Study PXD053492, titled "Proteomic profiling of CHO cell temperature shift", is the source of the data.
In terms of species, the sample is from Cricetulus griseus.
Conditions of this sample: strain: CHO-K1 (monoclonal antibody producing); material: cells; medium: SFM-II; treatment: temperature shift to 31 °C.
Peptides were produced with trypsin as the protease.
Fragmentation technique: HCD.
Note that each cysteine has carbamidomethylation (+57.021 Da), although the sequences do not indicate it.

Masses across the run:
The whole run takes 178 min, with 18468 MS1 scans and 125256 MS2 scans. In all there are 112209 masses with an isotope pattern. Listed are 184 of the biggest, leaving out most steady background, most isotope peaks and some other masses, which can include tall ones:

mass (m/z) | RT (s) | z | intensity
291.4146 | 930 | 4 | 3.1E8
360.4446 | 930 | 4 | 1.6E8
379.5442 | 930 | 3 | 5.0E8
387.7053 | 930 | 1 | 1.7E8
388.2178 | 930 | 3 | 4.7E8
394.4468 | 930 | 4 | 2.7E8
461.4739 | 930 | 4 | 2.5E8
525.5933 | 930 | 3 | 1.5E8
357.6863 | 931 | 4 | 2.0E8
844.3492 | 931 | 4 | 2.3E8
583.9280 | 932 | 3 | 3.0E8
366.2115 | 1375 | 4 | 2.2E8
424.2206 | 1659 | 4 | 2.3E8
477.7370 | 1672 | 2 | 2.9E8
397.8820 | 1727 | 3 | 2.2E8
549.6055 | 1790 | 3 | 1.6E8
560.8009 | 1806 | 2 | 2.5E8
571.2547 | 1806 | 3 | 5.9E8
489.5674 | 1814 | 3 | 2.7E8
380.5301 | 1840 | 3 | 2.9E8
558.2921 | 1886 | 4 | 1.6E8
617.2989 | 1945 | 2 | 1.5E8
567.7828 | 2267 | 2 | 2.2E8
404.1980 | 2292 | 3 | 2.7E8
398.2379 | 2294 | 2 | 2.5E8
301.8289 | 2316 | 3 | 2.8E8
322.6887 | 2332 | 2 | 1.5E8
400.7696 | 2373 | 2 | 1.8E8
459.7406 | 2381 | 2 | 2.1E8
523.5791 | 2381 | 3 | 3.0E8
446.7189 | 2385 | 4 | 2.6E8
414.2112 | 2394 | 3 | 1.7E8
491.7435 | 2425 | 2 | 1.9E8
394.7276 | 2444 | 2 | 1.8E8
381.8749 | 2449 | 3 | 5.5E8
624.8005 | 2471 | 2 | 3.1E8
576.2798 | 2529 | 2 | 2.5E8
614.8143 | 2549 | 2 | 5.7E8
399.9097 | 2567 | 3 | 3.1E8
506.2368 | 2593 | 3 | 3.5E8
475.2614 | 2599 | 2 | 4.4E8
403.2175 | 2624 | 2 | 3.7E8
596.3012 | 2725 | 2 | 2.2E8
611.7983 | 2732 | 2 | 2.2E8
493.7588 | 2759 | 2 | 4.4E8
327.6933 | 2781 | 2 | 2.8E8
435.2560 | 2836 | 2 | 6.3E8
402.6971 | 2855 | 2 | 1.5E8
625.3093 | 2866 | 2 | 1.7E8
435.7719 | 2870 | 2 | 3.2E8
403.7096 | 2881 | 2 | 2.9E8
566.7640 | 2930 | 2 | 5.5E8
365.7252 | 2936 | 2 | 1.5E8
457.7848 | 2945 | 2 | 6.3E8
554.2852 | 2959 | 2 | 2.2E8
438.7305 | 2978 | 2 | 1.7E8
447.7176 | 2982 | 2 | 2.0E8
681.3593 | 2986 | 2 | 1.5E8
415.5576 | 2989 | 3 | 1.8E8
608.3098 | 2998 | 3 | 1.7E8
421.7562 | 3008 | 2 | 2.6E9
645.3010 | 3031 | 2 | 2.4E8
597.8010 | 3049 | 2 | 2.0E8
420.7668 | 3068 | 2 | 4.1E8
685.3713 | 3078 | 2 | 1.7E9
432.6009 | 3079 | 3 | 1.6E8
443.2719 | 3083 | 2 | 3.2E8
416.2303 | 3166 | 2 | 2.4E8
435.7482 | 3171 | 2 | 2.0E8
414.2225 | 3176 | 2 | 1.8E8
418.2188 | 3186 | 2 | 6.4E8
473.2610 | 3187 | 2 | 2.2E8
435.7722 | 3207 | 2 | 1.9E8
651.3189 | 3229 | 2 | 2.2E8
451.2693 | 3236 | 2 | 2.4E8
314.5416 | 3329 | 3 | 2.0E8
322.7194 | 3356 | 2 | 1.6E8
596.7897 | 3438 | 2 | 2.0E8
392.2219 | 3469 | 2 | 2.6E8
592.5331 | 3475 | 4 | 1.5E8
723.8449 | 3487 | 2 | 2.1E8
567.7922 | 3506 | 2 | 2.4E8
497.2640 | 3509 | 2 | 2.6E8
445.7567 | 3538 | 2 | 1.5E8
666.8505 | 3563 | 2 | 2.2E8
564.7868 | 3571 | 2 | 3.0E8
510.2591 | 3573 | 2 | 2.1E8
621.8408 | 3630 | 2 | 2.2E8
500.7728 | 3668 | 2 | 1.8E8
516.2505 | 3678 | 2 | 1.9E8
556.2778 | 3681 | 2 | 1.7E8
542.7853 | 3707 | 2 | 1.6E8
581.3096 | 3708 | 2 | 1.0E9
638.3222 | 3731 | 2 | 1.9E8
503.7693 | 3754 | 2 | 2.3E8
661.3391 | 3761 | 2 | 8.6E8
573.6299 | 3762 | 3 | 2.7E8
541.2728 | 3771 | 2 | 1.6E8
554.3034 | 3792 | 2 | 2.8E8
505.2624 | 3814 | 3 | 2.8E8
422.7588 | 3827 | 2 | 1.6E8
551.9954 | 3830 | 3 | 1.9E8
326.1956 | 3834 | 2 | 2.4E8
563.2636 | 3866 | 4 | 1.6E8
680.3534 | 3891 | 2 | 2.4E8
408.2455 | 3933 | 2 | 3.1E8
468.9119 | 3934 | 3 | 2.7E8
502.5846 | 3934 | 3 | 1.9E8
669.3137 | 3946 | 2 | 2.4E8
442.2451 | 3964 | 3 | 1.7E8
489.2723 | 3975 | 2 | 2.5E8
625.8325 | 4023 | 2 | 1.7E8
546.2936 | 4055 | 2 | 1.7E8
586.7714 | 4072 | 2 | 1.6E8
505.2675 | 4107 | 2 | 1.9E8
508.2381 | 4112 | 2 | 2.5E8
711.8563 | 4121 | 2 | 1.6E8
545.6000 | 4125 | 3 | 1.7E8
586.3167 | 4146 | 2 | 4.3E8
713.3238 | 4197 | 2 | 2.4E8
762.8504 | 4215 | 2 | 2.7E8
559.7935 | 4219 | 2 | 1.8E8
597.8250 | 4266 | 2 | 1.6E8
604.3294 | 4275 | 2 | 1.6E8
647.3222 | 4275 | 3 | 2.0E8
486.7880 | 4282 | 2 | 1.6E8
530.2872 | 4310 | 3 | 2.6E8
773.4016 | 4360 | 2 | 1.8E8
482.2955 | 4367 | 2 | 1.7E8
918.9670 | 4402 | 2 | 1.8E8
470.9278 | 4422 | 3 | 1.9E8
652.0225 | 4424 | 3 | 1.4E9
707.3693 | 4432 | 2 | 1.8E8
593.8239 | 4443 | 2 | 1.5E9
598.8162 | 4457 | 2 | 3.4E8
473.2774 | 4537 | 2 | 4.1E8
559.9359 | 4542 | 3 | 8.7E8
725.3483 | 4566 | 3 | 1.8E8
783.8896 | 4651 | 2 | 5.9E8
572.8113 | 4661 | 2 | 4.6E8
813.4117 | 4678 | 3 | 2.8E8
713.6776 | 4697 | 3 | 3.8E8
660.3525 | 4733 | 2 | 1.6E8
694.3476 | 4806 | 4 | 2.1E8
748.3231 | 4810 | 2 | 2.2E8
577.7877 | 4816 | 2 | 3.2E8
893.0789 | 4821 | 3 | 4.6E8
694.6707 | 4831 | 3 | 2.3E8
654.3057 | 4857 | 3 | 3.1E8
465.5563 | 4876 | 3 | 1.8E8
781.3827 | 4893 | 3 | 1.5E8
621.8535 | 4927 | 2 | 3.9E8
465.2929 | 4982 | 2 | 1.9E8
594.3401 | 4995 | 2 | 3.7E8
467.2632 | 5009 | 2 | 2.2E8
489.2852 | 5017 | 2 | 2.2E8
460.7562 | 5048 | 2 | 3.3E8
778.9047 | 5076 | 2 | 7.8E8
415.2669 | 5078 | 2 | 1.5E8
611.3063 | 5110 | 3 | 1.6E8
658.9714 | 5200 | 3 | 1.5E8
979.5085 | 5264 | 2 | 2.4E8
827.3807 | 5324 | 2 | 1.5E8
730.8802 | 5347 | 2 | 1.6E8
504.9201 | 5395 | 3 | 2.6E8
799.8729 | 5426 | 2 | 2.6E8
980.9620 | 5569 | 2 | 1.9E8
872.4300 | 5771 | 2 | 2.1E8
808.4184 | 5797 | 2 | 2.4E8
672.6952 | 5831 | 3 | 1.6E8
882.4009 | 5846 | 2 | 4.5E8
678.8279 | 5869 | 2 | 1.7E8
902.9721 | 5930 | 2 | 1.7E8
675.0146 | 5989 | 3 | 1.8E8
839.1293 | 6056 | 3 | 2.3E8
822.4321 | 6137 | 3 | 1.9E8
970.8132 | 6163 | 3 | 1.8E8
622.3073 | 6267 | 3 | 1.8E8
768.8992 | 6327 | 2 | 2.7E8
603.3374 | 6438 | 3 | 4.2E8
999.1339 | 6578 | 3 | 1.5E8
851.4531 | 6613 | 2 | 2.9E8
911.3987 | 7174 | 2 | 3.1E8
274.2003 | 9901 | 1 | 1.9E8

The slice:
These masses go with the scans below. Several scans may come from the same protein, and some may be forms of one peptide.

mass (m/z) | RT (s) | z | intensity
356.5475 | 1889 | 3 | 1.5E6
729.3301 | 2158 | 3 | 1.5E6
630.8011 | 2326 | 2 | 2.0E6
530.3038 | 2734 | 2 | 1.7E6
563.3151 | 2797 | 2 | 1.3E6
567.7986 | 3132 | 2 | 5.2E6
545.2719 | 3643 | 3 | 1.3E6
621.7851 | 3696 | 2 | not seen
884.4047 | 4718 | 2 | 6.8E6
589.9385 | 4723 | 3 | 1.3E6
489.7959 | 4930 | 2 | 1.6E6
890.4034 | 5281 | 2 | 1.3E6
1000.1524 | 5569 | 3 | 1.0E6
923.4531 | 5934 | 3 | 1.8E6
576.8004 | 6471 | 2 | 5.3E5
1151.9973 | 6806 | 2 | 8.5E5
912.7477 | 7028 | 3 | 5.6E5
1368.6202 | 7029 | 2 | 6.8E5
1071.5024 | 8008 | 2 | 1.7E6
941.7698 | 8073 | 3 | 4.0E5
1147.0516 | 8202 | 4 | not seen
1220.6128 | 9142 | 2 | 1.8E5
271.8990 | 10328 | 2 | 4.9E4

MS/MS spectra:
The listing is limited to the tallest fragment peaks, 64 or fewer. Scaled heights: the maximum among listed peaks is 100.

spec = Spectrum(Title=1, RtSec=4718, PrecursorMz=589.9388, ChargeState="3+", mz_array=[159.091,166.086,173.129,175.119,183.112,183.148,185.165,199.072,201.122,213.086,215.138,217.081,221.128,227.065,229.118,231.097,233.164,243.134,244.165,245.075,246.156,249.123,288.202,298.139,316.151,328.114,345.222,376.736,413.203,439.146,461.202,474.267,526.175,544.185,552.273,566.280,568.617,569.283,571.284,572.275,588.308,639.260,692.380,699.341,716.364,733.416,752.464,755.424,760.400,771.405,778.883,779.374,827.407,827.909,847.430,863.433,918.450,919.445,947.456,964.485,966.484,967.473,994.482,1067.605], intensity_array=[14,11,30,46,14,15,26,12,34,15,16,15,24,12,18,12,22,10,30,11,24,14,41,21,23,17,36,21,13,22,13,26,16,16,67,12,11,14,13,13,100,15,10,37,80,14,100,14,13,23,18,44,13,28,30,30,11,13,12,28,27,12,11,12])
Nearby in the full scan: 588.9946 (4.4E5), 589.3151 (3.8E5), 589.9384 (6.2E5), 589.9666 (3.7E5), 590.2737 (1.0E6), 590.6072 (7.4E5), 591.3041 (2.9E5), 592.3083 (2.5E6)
Top candidate: EDTESLETFQNEVAR
ID confidence: firm, 99%
Source protein: Endoplasmic reticulum resident protein 44 (Erp44, A0A8C2MU28)
Fragment matches:
| m/z | ion |
|---|---|
| 588.308 | y5+ |
| 716.364 | y6+ |
| 175.119 | y1+ |
| 699.341 | y6-NH3+ |
| 345.222 | y3+ |
| 863.433 | y7+ |
| 964.485 | y8+ |
| 474.267 | y4+ |
| 246.156 | y2+ |
| 328.114 | b3-H2O+ |
| 544.185 | b5-H2O+ |
| 217.081 | a2+ |
| 571.284 | y5-NH3+ |
| 947.456 | y8-NH3+ |
| 227.065 | b2-H2O+ |
| 245.075 | b2+ |

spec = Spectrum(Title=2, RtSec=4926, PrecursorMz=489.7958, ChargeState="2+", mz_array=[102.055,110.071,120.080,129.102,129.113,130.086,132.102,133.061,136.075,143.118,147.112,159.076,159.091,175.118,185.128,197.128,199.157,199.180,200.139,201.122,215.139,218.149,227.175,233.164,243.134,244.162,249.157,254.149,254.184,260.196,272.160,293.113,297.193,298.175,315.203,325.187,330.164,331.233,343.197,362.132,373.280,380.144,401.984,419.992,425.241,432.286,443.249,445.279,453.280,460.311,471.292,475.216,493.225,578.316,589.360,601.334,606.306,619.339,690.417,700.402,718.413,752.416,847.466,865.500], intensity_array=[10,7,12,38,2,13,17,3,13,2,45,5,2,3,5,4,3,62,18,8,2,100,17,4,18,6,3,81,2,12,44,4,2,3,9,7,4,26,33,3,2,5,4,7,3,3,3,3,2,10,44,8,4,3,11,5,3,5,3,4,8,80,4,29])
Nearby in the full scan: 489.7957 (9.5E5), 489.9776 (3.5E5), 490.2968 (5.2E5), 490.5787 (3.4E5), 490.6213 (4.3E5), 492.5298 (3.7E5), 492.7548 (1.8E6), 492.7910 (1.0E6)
Top candidate: ILYESLLK
ID confidence: firm, 99%
Source protein: Centrosomal protein of 55 kDa (A0A8C2M3T8)
Fragment matches:
| m/z | ion |
|---|---|
| 752.416 | y6+ |
| 199.180 | a2+ |
| 147.112 | y1+ |
| 129.102 | y1-H2O+ |
| 865.500 | y7+ |
| 227.175 | b2+ |
| 130.086 | y1-NH3+ |
| 136.075 | immonium Y |
| 260.196 | y2+ |
| 102.055 | immonium E |
| 460.311 | y4+ |
| 380.144 | internal YES |
| 493.225 | internal LYES |
| 330.164 | internal ESL |
| 606.306 | b5+ |
| 443.249 | internal ESLL |
| 362.132 | internal YES-H2O |
| 578.316 | a5+ |
| 373.280 | y3+ |

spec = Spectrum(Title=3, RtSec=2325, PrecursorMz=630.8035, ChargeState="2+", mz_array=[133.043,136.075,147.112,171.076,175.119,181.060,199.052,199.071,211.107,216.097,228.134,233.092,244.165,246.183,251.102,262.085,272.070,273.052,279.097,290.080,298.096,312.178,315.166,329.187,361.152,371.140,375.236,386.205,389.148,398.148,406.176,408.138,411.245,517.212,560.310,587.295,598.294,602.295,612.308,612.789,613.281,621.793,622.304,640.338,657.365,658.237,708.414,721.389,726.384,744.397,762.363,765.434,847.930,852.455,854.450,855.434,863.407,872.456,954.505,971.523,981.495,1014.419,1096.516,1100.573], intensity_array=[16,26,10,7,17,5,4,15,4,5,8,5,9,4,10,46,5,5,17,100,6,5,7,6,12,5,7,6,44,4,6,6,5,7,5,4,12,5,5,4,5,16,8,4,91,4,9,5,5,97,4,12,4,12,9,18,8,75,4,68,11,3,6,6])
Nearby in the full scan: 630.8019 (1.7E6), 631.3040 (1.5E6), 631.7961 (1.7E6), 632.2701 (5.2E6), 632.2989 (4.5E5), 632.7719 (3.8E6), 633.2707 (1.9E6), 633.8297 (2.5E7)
Top candidate: CEVQSPGQSLR
ID confidence: firm, 99%
Source protein: Tubulin-folding cofactor B (Tbcb, A0A9J7GNU9)
Fragment matches:
| m/z | ion |
|---|---|
| 290.080 | b2+ |
| 744.397 | y7+ |
| 657.365 | y6+ |
| 872.456 | y8+ |
| 971.523 | y9+ |
| 262.085 | a2+ |
| 389.148 | b3+ |
| 855.434 | y8-NH3+ |
| 175.119 | y1+ |
| 133.043 | a1+ |
| 621.793 | precursor-H2O++ |
| 361.152 | a3+ |
| 854.450 | y8-H2O+ |
| 228.134 | internal VQ |
| 517.212 | b4+ |
| 315.166 | internal VQS |
| 375.236 | y3+ |
| 386.205 | internal GQSL |
| 329.187 | y6++ |
| 1100.573 | y10+ |
| 216.097 | internal QS |
| 560.310 | y5+ |
| 272.070 | b2-H2O+ |
| 371.140 | b3-H2O+ |
| 726.384 | y7-H2O+ |
| 640.338 | y6-NH3+ |
| 954.505 | y9-NH3+ |

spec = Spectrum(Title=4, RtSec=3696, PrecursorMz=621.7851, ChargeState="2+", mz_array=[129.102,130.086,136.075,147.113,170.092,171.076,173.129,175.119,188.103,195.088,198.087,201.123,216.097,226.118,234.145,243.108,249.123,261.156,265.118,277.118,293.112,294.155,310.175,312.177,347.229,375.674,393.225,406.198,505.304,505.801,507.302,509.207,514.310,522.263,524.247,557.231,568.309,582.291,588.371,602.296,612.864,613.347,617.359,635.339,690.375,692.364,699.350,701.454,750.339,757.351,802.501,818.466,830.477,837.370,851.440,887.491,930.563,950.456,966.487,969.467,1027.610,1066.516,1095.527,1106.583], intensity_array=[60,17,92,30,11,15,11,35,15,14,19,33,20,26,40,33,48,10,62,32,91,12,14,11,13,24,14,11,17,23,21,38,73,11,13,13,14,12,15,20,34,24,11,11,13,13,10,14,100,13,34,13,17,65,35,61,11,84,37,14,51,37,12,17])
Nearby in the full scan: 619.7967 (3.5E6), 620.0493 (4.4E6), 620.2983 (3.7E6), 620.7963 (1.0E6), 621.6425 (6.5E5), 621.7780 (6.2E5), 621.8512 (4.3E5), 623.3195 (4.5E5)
Top candidate: YELSPEAYDR
ID confidence: firm, 99%
Source protein: Tubulin-folding cofactor B (Tbcb, A0A9J7GNU9)
Fragment matches:
| m/z | ion |
|---|---|
| 750.339 | y6+ |
| 136.075 | immonium Y |
| 293.112 | b2+ |
| 950.456 | y8+ |
| 837.370 | y7+ |
| 265.118 | a2+ |
| 175.119 | y1+ |
| 375.674 | y6++ |
| 524.247 | y4+ |
| 406.198 | b3+ |
Probably mixed in: FEEFQNTLSK (2+, m/z 621.80): y1+ 147.113, y2+ 234.145, b2+ 277.118, y3+ 347.229, y6+ 690.375, y8+ 966.487, y9+ 1095.527

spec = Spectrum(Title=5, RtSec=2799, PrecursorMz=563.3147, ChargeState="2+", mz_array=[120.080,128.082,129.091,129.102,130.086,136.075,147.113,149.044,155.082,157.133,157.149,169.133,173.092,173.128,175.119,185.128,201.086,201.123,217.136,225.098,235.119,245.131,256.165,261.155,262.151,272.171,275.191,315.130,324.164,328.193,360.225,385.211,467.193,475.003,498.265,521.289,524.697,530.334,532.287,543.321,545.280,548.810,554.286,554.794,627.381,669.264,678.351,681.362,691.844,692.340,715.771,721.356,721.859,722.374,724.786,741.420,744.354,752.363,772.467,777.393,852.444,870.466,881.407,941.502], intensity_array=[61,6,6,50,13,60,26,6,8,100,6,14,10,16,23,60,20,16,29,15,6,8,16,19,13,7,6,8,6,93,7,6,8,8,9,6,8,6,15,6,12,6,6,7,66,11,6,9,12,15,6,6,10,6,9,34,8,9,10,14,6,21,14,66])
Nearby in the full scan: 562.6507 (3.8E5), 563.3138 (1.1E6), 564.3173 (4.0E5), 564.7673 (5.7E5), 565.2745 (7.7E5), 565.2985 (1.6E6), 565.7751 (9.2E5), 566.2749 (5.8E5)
Top candidate: ALAENPGLVNK
ID confidence: firm, 99%
Source protein: Glycine cleavage system H protein (Gcsh, G3I0A8)
Fragment matches:
| m/z | ion |
|---|---|
| 157.133 | a2+ |
| 941.502 | y9+ |
| 627.381 | y6+ |
| 185.128 | b2+ |
| 129.102 | y1-H2O+ |
| 741.420 | y7+ |
| 147.113 | y1+ |
| 870.466 | y8+ |
| 261.155 | y2+ |
| 256.165 | b3+ |
| 130.086 | y1-NH3+ |
| 315.130 | internal AEN |
| 360.225 | y3+ |
| 385.211 | b4+ |

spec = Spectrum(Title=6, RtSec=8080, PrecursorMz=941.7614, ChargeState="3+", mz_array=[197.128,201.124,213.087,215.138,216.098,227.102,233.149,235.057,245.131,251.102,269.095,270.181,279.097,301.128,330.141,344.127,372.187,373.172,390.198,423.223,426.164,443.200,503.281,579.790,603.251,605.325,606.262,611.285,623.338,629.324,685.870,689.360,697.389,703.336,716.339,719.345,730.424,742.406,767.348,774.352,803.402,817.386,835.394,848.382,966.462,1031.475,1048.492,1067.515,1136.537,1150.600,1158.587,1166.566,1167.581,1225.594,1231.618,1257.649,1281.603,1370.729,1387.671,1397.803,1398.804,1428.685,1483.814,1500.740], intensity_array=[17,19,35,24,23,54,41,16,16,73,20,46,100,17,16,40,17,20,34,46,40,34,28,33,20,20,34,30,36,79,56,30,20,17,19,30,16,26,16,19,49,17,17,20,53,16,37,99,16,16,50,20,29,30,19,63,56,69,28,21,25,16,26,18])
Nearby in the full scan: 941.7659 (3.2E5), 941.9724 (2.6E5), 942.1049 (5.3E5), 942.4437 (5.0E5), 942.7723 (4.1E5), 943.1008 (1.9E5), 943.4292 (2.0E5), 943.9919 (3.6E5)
Top candidate: SVPDMVYLGSMTNFDVTYNWIQDK
ID confidence: good, 90%
Source protein: Endoplasmic reticulum resident protein 44 (Erp44, A0A8C2MU28)
Fragment matches:
| m/z | ion |
|---|---|
| 1067.515 | y8+ |
| 966.462 | y7+ |
| 803.402 | y6+ |
| 344.127 | internal PDM |
| 390.198 | y3+ |
| 606.262 | internal PDMVY |
| 611.285 | b6-H2O+ |
| 689.360 | y5+ |
| 719.345 | internal PDMVYL |
| 503.281 | y4+ |
| 373.172 | y3-NH3+ |
| 774.352 | b7-H2O+ |
| 372.187 | y3-H2O+ |
| 1428.685 | y11+ |
| 1031.475 | b10-H2O+ |

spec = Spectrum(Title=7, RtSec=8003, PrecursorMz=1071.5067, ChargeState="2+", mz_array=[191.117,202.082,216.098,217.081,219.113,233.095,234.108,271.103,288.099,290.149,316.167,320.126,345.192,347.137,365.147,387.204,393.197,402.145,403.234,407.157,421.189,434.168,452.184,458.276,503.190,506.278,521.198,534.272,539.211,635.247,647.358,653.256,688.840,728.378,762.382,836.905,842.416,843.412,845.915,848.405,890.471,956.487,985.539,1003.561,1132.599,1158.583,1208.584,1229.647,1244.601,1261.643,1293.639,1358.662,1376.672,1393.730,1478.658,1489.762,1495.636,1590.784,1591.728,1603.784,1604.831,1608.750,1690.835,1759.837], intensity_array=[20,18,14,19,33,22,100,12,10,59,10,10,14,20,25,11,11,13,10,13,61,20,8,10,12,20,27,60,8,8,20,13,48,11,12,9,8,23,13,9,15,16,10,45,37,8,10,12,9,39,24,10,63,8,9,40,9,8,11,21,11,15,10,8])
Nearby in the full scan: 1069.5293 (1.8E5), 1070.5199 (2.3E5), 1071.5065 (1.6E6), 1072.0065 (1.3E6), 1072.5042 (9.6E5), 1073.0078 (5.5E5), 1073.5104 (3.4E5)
Top candidate: AFAMIIDKLEEDINSSMTN
ID confidence: firm, 99%
Source protein: Poly(rC)-binding protein 1 (Pcbp1, G3HXL1)
Fragment matches:
| m/z | ion |
|---|---|
| 234.108 | y2+ |
| 1376.672 | b12+ |
| 421.189 | b4+ |
| 534.272 | b5+ |
| 290.149 | b3+ |
| 688.840 | b12++ |
| 1003.561 | b9+ |
| 1489.762 | b13+ |
| 1261.643 | b11+ |
| 1132.599 | b10+ |
| 219.113 | b2+ |
| 521.198 | y5-H2O+ |
| 365.147 | y3+ |
| 233.095 | internal MT |
| 1603.784 | b14+ |
| 191.117 | a2+ |
| 434.168 | y4-H2O+ |
| 506.278 | a5+ |
| 647.358 | b6+ |
| 347.137 | y3-H2O+ |
| 217.081 | y2-NH3+ |
| 202.082 | internal NS |
| 1608.750 | y14+ |
| 890.471 | b8+ |
| 216.098 | y2-H2O+ |
| 407.157 | internal SSMT |
| 845.915 | b15++ |
| 653.256 | y6+ |
| 762.382 | b7+ |
| 393.197 | a4+ |
| 1591.728 | y14-NH3+ |
| 1690.835 | b15+ |
| 316.167 | internal AMI |
| 320.126 | internal SMT |
| 985.539 | b9-H2O+ |
| 1358.662 | b12-H2O+ |
| 1495.636 | y13+ |
| 836.905 | b15-H2O++ |
| 1759.837 | b16-H2O+ |
| 539.211 | y5+ |
| 635.247 | y6-H2O+ |
| 452.184 | y4+ |

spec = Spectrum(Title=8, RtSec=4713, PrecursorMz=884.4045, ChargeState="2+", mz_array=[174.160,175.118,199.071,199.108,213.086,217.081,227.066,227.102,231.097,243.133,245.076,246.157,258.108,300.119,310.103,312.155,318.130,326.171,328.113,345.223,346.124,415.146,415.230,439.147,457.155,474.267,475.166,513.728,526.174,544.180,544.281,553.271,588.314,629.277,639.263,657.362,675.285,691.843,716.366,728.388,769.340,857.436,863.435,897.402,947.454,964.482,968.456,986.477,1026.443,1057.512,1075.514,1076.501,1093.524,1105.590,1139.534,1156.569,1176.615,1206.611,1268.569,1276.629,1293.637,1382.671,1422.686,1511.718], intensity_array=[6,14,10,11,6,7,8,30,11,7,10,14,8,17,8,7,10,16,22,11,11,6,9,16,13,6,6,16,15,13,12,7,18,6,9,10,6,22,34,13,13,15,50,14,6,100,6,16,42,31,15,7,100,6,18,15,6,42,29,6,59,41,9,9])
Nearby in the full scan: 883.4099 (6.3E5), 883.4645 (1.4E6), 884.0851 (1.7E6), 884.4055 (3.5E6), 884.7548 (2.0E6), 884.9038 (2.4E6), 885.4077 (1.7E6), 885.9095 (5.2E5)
Same neutral mass as scan 1, in a different charge state and at about the same time. Shared peaks include that scan's y1+, y2+, y3+, y4+, y5+, y6+, y7+ and y8+.
Top candidate: EDTESLETFQNEVAR
ID confidence: firm, 99%
Source protein: Endoplasmic reticulum resident protein 44 (Erp44, A0A8C2MU28)
Fragment matches:
| m/z | ion |
|---|---|
| 1093.524 | y9+ |
| 964.482 | y8+ |
| 1293.637 | y11+ |
| 863.435 | y7+ |
| 1206.611 | y10+ |
| 716.366 | y6+ |
| 328.113 | b3-H2O+ |
| 588.314 | y5+ |
| 1075.514 | y9-H2O+ |
| 175.118 | y1+ |
| 246.157 | y2+ |
| 544.180 | b5-H2O+ |
| 457.155 | b4-H2O+ |
| 231.097 | internal TE |
| 345.223 | y3+ |
| 346.124 | b3+ |
| 245.076 | b2+ |
| 318.130 | a3+ |
| 1422.686 | y12+ |
| 227.066 | b2-H2O+ |
| 217.081 | a2+ |
| 1076.501 | y9-NH3+ |
| 243.133 | internal LE |
| 475.166 | b4+ |
| 213.086 | internal TE-H2O |
| 675.285 | b6+ |
| 1276.629 | y11-NH3+ |
| 474.267 | y4+ |
| 947.454 | y8-NH3+ |
Probably mixed in: THTVNSEQEIEPEVAEEALENGPK (3+, m/z 884.08): y4+ 415.230, b5+ 553.271, y7+ 728.388, b7+ 769.340, y8+ 857.436, b8+ 897.402, y9+ 986.477, b9+ 1026.443, y10+ 1057.512, b10+ 1139.534, b11+ 1268.569, y13+ 1382.671, y14+ 1511.718

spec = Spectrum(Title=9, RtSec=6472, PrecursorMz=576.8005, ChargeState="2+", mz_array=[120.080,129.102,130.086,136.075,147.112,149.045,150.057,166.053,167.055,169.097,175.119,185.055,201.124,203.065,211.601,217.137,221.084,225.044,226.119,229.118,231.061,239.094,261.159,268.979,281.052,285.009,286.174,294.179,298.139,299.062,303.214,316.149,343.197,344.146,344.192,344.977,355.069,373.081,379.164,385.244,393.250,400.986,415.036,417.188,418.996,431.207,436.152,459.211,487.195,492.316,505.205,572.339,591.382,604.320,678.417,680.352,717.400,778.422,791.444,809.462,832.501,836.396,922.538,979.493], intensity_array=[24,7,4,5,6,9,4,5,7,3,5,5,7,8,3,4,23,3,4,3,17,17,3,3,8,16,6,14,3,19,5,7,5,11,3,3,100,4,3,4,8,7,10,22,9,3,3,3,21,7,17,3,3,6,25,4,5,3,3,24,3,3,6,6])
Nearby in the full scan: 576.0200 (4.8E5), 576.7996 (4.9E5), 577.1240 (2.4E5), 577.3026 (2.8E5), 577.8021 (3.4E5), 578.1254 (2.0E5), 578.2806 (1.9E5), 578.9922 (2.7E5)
Top candidate: DDLMSVVVFK
ID confidence: firm, 99%
Source protein: UHRF1-binding protein 1-like isoform X1 (Uhrf1bp1l, A0A9J7F653)
Fragment matches:
| m/z | ion |
|---|---|
| 678.417 | y6+ |
| 120.080 | immonium F |
| 809.462 | y7+ |
| 231.061 | b2+ |
| 294.179 | y2+ |
| 344.146 | b3+ |
| 393.250 | y3+ |
| 203.065 | a2+ |
| 129.102 | y1-H2O+ |
| 316.149 | a3+ |
| 492.316 | y4+ |
| 922.538 | y8+ |
| 147.112 | y1+ |
| 286.174 | internal SVV |
| 130.086 | y1-NH3+ |
| 385.244 | internal SVVV |
| 791.444 | y7-H2O+ |
| 591.382 | y5+ |

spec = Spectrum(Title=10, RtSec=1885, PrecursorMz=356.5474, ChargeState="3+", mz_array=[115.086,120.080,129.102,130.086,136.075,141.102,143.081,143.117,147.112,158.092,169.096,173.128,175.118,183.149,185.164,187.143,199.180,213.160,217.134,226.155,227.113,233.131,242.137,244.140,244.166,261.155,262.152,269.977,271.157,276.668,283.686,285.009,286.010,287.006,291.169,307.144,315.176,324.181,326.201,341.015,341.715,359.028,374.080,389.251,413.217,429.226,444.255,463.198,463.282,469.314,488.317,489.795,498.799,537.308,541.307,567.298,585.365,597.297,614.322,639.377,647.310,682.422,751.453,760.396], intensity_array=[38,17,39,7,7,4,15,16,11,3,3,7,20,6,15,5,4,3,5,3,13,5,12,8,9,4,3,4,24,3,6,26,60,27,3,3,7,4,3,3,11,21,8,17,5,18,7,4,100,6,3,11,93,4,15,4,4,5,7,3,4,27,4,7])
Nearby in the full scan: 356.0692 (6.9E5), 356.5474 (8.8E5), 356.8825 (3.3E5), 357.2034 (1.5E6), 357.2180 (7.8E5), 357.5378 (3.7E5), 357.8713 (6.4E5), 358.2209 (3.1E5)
Top candidate: AASRPPVTLR
ID confidence: firm, 99%
Source protein: Poly(rC)-binding protein 1 (Pcbp1, G3HXL1)
Fragment matches:
| m/z | ion |
|---|---|
| 463.282 | y8++ |
| 498.799 | y9++ |
| 115.086 | a2+ |
| 682.422 | y6+ |
| 175.118 | y1+ |
| 389.251 | y3+ |
| 143.081 | b2+ |
| 242.137 | b5++ |
| 489.795 | y9-H2O++ |
| 341.715 | y6++ |
| 244.140 | internal SR |
| 315.176 | internal ASR |
| 233.131 | b5-H2O++ |
| 585.365 | y5+ |
| 158.092 | y1-NH3+ |
| 488.317 | y4+ |

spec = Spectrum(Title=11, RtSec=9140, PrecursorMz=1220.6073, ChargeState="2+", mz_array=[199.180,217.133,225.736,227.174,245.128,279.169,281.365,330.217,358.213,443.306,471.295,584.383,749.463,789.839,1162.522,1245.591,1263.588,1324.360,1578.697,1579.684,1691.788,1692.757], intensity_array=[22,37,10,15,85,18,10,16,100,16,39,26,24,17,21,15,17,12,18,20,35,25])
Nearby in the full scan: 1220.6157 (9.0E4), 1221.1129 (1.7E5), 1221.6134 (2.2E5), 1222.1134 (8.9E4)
Top candidate: EITFENGEELTEEGLPFLILF
ID confidence: good, 90%
Source protein: Endoplasmic reticulum resident protein 44 (Erp44, A0A8C2MU28)
Fragment matches:
| m/z | ion |
|---|---|
| 358.213 | internal LPF |
| 1691.788 | b15+ |
| 584.383 | internal PFLIL |
| 749.463 | y6+ |
| 1162.522 | b10+ |
| 1578.697 | b14+ |
| 279.169 | y2+ |
| 1263.588 | b11+ |
| 1245.591 | b11-H2O+ |

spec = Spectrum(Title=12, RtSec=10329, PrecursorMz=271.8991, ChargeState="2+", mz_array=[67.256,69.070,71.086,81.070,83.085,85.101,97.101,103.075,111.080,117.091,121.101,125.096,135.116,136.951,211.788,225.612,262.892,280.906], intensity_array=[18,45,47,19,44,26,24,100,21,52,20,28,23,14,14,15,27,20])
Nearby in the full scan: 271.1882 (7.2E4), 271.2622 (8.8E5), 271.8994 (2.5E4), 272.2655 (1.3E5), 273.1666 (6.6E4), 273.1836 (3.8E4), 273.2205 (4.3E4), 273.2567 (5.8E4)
Top candidate: unknown

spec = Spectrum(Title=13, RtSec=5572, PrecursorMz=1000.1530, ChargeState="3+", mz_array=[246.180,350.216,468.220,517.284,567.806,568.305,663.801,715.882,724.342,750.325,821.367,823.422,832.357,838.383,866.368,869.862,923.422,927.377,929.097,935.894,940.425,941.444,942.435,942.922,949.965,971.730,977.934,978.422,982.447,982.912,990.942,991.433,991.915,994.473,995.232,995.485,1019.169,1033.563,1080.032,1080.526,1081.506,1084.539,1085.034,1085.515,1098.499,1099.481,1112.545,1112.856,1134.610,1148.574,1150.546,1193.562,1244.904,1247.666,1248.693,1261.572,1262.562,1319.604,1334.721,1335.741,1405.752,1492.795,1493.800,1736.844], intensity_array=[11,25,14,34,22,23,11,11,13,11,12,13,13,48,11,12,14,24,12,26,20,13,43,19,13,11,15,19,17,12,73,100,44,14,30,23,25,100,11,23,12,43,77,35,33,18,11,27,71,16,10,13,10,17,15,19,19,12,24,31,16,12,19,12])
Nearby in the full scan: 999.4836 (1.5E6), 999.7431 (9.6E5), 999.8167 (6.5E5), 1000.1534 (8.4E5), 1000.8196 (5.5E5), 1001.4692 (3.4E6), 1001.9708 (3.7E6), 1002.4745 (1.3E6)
Top candidate: not identified

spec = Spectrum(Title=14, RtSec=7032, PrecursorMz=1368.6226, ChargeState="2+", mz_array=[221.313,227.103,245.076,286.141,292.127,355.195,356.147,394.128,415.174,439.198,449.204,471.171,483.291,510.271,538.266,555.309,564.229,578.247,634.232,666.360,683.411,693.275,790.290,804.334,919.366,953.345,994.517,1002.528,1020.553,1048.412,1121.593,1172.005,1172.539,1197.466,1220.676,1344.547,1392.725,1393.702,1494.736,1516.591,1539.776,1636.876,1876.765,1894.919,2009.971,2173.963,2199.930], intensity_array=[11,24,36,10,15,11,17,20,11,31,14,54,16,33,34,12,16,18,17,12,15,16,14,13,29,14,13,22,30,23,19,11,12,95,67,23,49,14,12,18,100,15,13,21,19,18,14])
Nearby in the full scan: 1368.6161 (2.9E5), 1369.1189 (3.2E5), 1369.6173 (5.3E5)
Top candidate: YGAFVKPSAVTVGDFPEEDYGLDEM
ID confidence: firm, 99%
Source protein: Tubulin-folding cofactor B (Tbcb, A0A9J7GNU9)
Fragment matches:
| m/z | ion |
|---|---|
| 1539.776 | b15+ |
| 1197.466 | y10+ |
| 1220.676 | b12+ |
| 471.171 | internal PEED |
| 1392.725 | b14+ |
| 245.076 | internal ED |
| 538.266 | b5+ |
| 510.271 | a5+ |
| 439.198 | b4+ |
| 1020.553 | b10+ |
| 227.103 | internal PE |
| 1344.547 | y11+ |
| 1002.528 | b10-H2O+ |
| 1894.919 | b18+ |
| 394.128 | y3+ |
| 1121.593 | b11+ |
| 2009.971 | b19+ |
| 1516.591 | y13+ |
| 634.232 | internal PEEDY |
| 356.147 | internal PEE |
| 564.229 | y5+ |
| 292.127 | b3+ |
| 449.204 | internal DYGL |
| 953.345 | y8-H2O+ |
| 666.360 | b6+ |
| 355.195 | internal PSAV |
| 286.141 | internal GLD |

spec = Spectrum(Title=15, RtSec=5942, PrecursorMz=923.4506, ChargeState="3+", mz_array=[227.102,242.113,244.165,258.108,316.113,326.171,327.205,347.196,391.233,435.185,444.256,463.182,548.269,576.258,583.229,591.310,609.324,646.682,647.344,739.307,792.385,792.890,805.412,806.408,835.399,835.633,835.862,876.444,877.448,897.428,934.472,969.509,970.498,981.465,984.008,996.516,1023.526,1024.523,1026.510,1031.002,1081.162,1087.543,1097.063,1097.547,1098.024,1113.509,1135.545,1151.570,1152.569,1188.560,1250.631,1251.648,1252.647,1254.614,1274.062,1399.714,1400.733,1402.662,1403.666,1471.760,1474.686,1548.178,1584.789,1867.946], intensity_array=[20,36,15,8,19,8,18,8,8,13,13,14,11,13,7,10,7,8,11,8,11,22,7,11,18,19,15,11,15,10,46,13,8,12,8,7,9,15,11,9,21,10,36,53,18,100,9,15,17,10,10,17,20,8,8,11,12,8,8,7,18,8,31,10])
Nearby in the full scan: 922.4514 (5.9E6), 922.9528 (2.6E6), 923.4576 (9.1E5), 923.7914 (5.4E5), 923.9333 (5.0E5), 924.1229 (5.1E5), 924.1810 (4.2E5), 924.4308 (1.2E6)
Top candidate: AEDFLPEVPSVPENLEDSKEVPTAR
ID confidence: good, 90%
Source protein: UHRF1-binding protein 1-like isoform X1 (Uhrf1bp1l, A0A9J7F653)
Fragment matches:
| m/z | ion |
|---|---|
| 1113.509 | b20++ |
| 934.472 | y17++ |
| 1097.063 | y20++ |
| 1584.789 | y14+ |
| 792.890 | y14++ |
| 316.113 | b3+ |
| 877.448 | y16-NH3++ |
| 463.182 | b4+ |
| 444.256 | y4+ |
| 435.185 | a4+ |
| 576.258 | b5+ |
| 548.269 | a5+ |
| 1867.946 | y17+ |
| 326.171 | internal PEV |
| 984.008 | y18++ |
| 609.324 | internal PEVPSV |

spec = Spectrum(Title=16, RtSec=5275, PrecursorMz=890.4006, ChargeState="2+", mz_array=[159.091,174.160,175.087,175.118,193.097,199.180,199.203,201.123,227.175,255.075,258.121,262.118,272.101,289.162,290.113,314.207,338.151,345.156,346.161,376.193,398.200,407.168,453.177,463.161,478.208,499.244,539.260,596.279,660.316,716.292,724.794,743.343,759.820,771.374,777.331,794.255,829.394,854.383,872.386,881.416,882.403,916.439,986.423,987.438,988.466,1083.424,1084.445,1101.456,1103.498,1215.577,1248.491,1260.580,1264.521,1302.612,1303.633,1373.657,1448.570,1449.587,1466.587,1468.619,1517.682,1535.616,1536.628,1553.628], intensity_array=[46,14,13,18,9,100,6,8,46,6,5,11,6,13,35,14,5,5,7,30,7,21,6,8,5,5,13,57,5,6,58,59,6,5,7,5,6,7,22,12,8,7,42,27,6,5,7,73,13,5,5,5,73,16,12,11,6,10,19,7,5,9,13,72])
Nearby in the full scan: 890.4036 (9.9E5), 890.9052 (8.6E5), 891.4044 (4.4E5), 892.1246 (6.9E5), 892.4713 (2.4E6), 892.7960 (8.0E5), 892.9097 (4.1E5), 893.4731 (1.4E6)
Top candidate: GYWASLDASTQTTHEL
ID confidence: fair, 70%
Source protein: Poly(rC)-binding protein 1 (Pcbp1, G3HXL1), if the peptide is right
Fragment matches:
| m/z | ion |
|---|---|
| 1264.521 | b12-NH3+ |
| 159.091 | immonium W |
| 407.168 | b3+ |
| 1302.612 | y12+ |
| 881.416 | precursor-H2O++ |
| 1373.657 | y13+ |
| 193.097 | a2+ |
| 398.200 | y3+ |
| 916.439 | y8+ |
| 829.394 | y7+ |
| 771.374 | y14-H2O++ |
| 1215.577 | y11+ |
| 499.244 | y4+ |
| 660.316 | b6-H2O+ |
| 478.208 | b4+ |

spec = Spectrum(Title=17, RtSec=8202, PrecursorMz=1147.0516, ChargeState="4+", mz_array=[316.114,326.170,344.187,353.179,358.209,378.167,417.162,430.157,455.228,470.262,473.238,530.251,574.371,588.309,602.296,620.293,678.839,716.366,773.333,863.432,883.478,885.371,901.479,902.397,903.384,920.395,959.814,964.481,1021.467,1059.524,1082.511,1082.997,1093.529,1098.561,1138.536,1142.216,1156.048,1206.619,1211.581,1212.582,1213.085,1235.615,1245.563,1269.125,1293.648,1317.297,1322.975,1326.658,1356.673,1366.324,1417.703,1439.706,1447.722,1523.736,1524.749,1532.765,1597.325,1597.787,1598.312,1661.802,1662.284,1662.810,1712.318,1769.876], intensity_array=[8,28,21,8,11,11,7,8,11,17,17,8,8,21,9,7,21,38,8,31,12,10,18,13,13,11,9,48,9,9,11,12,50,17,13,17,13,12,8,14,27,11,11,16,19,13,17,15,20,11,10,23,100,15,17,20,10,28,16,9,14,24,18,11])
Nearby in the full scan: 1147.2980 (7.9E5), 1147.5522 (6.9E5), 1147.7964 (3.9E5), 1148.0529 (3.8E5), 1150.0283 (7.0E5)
Compared with scan 1, the neutral mass is about 2817.38 Da heavier. Recurring here: that scan's y5+, y6+, y7+ and y8+.
Top candidate: EITFENGEELTEEGLPFLILFHMKEDTESLETFQNEVAR
ID confidence: firm, 99%
Source protein: Endoplasmic reticulum resident protein 44 (Erp44, A0A8C2MU28)
Fragment matches:
| m/z | ion |
|---|---|
| 1447.722 | y24++ |
| 1093.529 | y9+ |
| 964.481 | y8+ |
| 716.366 | y6+ |
| 863.432 | y7+ |
| 326.170 | b3-H2O+ |
| 1213.085 | y20++ M+1 |
| 344.187 | b3+ |
| 588.309 | y5+ |
| 1532.765 | y26++ |
| 1293.648 | y11+ |
| 1712.318 | y29++ |
| 1524.749 | y13+ M+1 |
| 473.238 | b4-H2O+ |
| 1269.125 | y21++ |
| 1523.736 | y13+ |
| 1212.582 | y20++ |
| 903.384 | b8-NH3+ |
| 1156.048 | y19++ |
| 902.397 | b8-H2O+ |
| 1206.619 | y10+ |
| 378.167 | internal TFE |
| 1245.563 | b11-H2O+ |
| 920.395 | b8+ |
| 1082.511 | y18++ |
| 1597.325 | y27++ |
| 1661.802 | y28++ |
| 430.157 | internal ENGE |
| 316.114 | internal GEE |
| 773.333 | b7-H2O+ |
| 417.162 | internal TEEG |
| 620.293 | b5+ |

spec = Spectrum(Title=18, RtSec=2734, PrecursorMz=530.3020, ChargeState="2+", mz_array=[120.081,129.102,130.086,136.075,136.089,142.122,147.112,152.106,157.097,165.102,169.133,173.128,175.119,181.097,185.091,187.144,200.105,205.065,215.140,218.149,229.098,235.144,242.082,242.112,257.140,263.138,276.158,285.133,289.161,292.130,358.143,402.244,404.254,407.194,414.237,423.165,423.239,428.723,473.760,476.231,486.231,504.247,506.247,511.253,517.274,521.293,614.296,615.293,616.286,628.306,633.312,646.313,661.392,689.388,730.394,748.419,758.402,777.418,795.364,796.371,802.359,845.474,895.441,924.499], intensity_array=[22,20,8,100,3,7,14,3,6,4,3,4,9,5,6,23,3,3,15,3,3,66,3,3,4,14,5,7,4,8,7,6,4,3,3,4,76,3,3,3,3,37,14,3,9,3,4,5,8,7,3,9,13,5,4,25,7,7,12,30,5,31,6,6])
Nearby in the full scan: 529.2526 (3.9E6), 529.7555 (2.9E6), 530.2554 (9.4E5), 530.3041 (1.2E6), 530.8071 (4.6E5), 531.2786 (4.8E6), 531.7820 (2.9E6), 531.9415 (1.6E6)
Top candidate: LTPSGSISVAK
ID confidence: firm, 99%
Source protein: Inositol hexakisphosphate and diphosphoinositol-pentakisphosphate kinase (Ppip5k2, A0A8C2LI77)
Fragment matches:
| m/z | ion |
|---|---|
| 423.239 | y9++ |
| 845.474 | y9+ |
| 748.419 | y8+ |
| 187.144 | a2+ |
| 129.102 | y1-H2O+ |
| 215.140 | b2+ |
| 147.112 | y1+ |
| 661.392 | y7+ |
| 130.086 | y1-NH3+ |
| 404.254 | y4+ |
| 473.760 | y10++ |
| 521.293 | precursor-H2O++ |
| 242.112 | internal PSG |
| 414.237 | y9-H2O++ |
| 218.149 | y2+ |

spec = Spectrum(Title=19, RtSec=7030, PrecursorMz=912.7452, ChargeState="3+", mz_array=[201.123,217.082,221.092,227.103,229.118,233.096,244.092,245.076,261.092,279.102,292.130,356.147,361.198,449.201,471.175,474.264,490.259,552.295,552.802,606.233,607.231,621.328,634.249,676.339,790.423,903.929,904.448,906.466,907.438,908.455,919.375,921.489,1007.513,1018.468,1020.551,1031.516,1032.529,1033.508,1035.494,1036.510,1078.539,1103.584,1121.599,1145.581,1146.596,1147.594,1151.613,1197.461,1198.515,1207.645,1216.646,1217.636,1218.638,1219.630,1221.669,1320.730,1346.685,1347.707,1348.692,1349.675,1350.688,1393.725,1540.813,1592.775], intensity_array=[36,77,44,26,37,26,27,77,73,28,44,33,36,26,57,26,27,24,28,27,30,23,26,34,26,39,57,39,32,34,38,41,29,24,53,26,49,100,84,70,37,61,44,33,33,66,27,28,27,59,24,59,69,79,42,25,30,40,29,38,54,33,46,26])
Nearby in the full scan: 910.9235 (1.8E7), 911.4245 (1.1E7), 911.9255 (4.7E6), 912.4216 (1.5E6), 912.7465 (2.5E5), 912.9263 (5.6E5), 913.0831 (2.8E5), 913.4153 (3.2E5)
Same neutral mass as scan 14, at another charge and at about the same time. Shared peaks include that scan's b3+, b10+, b11+ and y10+.
Top candidate: YGAFVKPSAVTVGDFPEEDYGLDEM
ID confidence: good, 90%
Source protein: Tubulin-folding cofactor B (Tbcb, A0A9J7GNU9)
Fragment matches:
| m/z | ion |
|---|---|
| 261.092 | y2-H2O+ |
| 1103.584 | b11-H2O+ |
| 904.448 | b9-NH3+ |
| 1020.551 | b10+ |
| 1121.599 | b11+ |
| 221.092 | b2+ |
| 292.130 | b3+ |
| 921.489 | b9+ |
| 1197.461 | y10+ |
| 279.102 | y2+ |
| 552.802 | b11-H2O++ M+1 |
| 552.295 | b11-H2O++ |

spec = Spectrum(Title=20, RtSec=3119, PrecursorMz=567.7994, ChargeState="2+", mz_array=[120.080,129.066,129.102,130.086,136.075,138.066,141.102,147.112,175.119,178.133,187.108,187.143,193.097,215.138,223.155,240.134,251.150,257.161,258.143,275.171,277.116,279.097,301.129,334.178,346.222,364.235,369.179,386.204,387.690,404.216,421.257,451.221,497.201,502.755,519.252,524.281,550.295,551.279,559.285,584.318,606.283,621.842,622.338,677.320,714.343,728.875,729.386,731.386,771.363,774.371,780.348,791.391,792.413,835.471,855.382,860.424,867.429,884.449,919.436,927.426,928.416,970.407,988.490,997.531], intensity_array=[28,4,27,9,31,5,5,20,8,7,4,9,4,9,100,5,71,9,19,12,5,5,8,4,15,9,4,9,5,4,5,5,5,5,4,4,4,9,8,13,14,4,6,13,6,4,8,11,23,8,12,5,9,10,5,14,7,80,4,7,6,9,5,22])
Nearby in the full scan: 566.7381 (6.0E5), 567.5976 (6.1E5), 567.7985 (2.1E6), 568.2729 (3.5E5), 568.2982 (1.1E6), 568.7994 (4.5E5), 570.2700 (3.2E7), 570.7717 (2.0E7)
Top candidate: HIIGYFEQK
ID confidence: firm, 99%
Source protein: Endoplasmic reticulum resident protein 44 (Erp44, A0A8C2MU28)
Fragment matches:
| m/z | ion |
|---|---|
| 223.155 | a2+ |
| 884.449 | y7+ |
| 251.150 | b2+ |
| 136.075 | immonium Y |
| 120.080 | immonium F |
| 129.102 | y1-H2O+ |
| 771.363 | y6+ |
| 997.531 | y8+ |
| 147.112 | y1+ |
| 258.143 | y2-NH3+ |
| 346.222 | b3-H2O+ |
| 860.424 | b7+ |
| 584.318 | b5+ |
| 275.171 | y2+ |
| 731.386 | b6+ |
| 130.086 | y1-NH3+ |
| 551.279 | y4+ |
| 364.235 | b3+ |
| 257.161 | y2-H2O+ |
| 386.204 | y3-H2O+ |
| 559.285 | precursor-NH3++ |
| 867.429 | y7-NH3+ |
| 714.343 | y5+ |
| 421.257 | b4+ |
| 988.490 | b8+ |
| 277.116 | internal FE |
| 497.201 | internal GYFE |
| 334.178 | internal IGY |
| 404.216 | y3+ |

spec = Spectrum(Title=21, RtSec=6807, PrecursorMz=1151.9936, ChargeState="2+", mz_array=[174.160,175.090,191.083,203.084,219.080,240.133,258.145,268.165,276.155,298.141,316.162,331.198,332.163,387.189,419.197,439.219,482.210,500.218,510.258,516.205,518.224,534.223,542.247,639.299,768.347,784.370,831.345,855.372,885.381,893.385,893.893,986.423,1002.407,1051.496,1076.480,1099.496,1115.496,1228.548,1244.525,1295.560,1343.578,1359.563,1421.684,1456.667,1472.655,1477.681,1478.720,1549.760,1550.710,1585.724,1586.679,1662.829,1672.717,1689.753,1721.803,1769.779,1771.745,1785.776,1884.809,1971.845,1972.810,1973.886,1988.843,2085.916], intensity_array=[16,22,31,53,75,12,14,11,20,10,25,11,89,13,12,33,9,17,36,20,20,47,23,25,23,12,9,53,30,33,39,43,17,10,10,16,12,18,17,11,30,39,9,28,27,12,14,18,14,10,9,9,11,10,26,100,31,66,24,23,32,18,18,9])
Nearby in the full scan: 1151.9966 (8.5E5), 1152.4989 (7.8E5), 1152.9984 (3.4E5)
Top candidate: M[Oxidation]ALSDPSELDELMSEEAYEK
ID confidence: firm, 99%
Source protein: Glycine cleavage system H protein (Gcsh, G3I0A8)
Fragment matches:
| m/z | ion |
|---|---|
| 1769.779 | y15+ |
| 332.163 | b3+ |
| 219.080 | b2+ |
| 855.372 | y7+ |
| 534.223 | b5+ |
| 986.423 | y8+ |
| 510.258 | y4+ |
| 439.219 | y3+ |
| 191.083 | a2+ |
| 885.381 | y15++ |
| 1343.578 | y11+ |
| 1456.667 | y12+ |
| 639.299 | y5+ |
| 1884.809 | y16+ |
| 542.247 | internal PSELD |
| 1971.845 | y17+ |
| 768.347 | y6+ |
| 516.205 | b5-H2O+ |
| 276.155 | y2+ |
| 1228.548 | y10+ |
| 1099.496 | y9+ |
| 258.145 | y2-H2O+ |
| 387.189 | internal ALSD |
| 419.197 | b4+ |
| 268.165 | b3-CH4SO+ |
| 1672.717 | y14+ |
| 1585.724 | y13+ |

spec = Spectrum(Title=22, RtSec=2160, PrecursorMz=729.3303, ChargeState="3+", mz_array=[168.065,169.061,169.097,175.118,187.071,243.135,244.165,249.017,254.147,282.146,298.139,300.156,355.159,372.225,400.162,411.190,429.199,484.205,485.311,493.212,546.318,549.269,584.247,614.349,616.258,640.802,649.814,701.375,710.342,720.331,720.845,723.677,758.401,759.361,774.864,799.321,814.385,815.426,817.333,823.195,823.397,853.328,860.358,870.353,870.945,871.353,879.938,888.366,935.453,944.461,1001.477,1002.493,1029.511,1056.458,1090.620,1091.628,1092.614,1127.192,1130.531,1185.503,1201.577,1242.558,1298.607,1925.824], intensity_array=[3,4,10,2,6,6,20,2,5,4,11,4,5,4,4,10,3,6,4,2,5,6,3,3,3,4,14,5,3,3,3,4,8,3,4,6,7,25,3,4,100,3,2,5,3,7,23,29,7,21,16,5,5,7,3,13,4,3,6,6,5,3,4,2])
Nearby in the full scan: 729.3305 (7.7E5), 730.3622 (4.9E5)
Top candidate: KDENENSAPAEGEGGSELQPK
ID confidence: firm, 99%
Source protein: Telomeric repeat-binding factor 2 (Terf2, A0A9J7FJP0)
Fragment matches:
| m/z | ion |
|---|---|
| 888.366 | b8+ |
| 815.426 | y8+ |
| 944.461 | y9+ |
| 244.165 | y2+ |
| 1001.477 | y10+ |
| 649.814 | y13++ |
| 298.139 | internal PAE |
| 169.097 | internal AP |
| 758.401 | y7+ |
| 1056.458 | b10+ |
| 871.353 | b8-NH3+ |
| 243.135 | internal EL |
| 484.205 | b9-H2O++ |
| 1185.503 | b11+ |
| 187.071 | internal EG |
| 799.321 | b7-H2O+ |
| 1130.531 | y11+ |
| 701.375 | y6+ |
| 1201.577 | y12+ |
| 870.353 | b8-H2O+ |
| 355.159 | b3-H2O+ |
| 372.225 | y3+ |
| 400.162 | b7-H2O++ |
| 640.802 | y13-H2O++ |
| 169.061 | internal EG-H2O |
| 1298.607 | y13+ |
| 485.311 | y4+ |
| 817.333 | b7+ |
| 720.331 | y15-NH3++ |
| 614.349 | y5+ |
| 584.247 | b11-H2O++ |
| 616.258 | b5+ |
| 1925.824 | b19-NH3+ |
| 493.212 | b9++ |

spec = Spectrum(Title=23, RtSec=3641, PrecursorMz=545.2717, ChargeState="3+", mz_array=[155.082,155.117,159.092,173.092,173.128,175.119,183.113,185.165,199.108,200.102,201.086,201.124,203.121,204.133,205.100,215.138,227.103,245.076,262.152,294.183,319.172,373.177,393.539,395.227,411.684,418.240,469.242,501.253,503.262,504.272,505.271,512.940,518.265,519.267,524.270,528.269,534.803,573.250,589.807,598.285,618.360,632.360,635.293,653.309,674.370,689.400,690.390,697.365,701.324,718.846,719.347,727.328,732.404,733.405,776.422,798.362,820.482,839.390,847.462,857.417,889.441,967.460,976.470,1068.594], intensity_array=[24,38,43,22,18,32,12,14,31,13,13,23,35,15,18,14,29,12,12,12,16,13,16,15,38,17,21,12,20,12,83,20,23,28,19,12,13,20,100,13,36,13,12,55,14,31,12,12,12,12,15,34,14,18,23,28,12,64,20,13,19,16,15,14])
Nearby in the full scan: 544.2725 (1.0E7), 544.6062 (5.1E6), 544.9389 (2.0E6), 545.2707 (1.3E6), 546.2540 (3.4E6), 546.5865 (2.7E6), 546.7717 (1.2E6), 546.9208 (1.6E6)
Top candidate: LSEEEAQASAISVGSR
ID confidence: firm, 99%
Source protein: Tubulin-folding cofactor B (Tbcb, A0A9J7GNU9)
Fragment matches:
| m/z | ion |
|---|---|
| 505.271 | y5+ |
| 618.360 | y6+ |
| 175.119 | y1+ |
| 689.400 | y7+ |
| 201.124 | b2+ |
| 776.422 | y8+ |
| 847.462 | y9+ |
| 173.128 | a2+ |
| 418.240 | y4+ |
| 319.172 | y3+ |
| 183.113 | b2-H2O+ |
| 262.152 | y2+ |
Probably mixed in: AEKDEPGAWEETFK (3+, m/z 546.25): b2+ 201.086, y2+ 294.183, y3+ 395.227, y4+ 524.270, b5+ 573.250, y5+ 653.309, b7+ 727.328, b8+ 798.362, y6+ 839.390

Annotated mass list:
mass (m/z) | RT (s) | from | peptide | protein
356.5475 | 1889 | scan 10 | AASRPPVTLR | Pcbp1
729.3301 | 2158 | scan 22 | KDENENSAPAEGEGGSELQPK | Terf2
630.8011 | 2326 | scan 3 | CEVQSPGQSLR | Tbcb
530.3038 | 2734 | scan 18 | LTPSGSISVAK | Ppip5k2
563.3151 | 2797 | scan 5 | ALAENPGLVNK | Gcsh
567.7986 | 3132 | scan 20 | HIIGYFEQK | Erp44
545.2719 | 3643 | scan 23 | LSEEEAQASAISVGSR | Tbcb
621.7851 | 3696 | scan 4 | YELSPEAYDR | Tbcb
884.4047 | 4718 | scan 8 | EDTESLETFQNEVAR | Erp44
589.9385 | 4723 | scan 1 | EDTESLETFQNEVAR | Erp44
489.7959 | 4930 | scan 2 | ILYESLLK | Centrosomal protein of 55 kDa (A0A8C2M3T8)
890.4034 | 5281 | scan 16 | GYWASLDASTQTTHEL (uncertain) | Pcbp1, if the peptide is right
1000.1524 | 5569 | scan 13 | unknown | -
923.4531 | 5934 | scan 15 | AEDFLPEVPSVPENLEDSKEVPTAR | Uhrf1bp1l
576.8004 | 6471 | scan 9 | DDLMSVVVFK | Uhrf1bp1l
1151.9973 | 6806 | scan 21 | M[Oxidation]ALSDPSELDELMSEEAYEK | Gcsh
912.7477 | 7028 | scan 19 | YGAFVKPSAVTVGDFPEEDYGLDEM | Tbcb
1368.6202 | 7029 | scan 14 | YGAFVKPSAVTVGDFPEEDYGLDEM | Tbcb
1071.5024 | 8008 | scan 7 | AFAMIIDKLEEDINSSMTN | Pcbp1
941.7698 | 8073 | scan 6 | SVPDMVYLGSMTNFDVTYNWIQDK | Erp44
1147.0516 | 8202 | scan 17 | EITFENGEELTEEGLPFLILFHMKEDTESLETFQNEVAR | Erp44
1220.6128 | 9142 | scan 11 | EITFENGEELTEEGLPFLILF | Erp44
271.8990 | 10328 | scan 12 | unknown | -

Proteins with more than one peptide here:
- Scans 1, 6, 8, 11, 17 and 20: 5 peptides of Endoplasmic reticulum resident protein 44 (Erp44, A0A8C2MU28). These scans cover residues 162-170, 217-240 and 247-285 of its 406 residues.
- Scans 3, 4, 14, 19 and 23: 4 peptides of Tubulin-folding cofactor B (Tbcb, A0A9J7GNU9). These scans cover residues 107-116, 149-175 and 220-244 of its 244 residues.
- Scans 5 and 21: 2 peptides of Glycine cleavage system H protein (Gcsh, G3I0A8). These scans cover residues 123-133 and 144-163 of its 170 residues.
- Scans 7 and 10: 2 peptides of Poly(rC)-binding protein 1 (Pcbp1, G3HXL1). These scans cover residues 71-89 and 92-101 of its 356 residues. Scan 16 may belong here too.
- Scans 9 and 15: 2 peptides of UHRF1-binding protein 1-like isoform X1 (Uhrf1bp1l, A0A9J7F653). These scans cover residues 1039-1063 and 1175-1184 of its 1455 residues.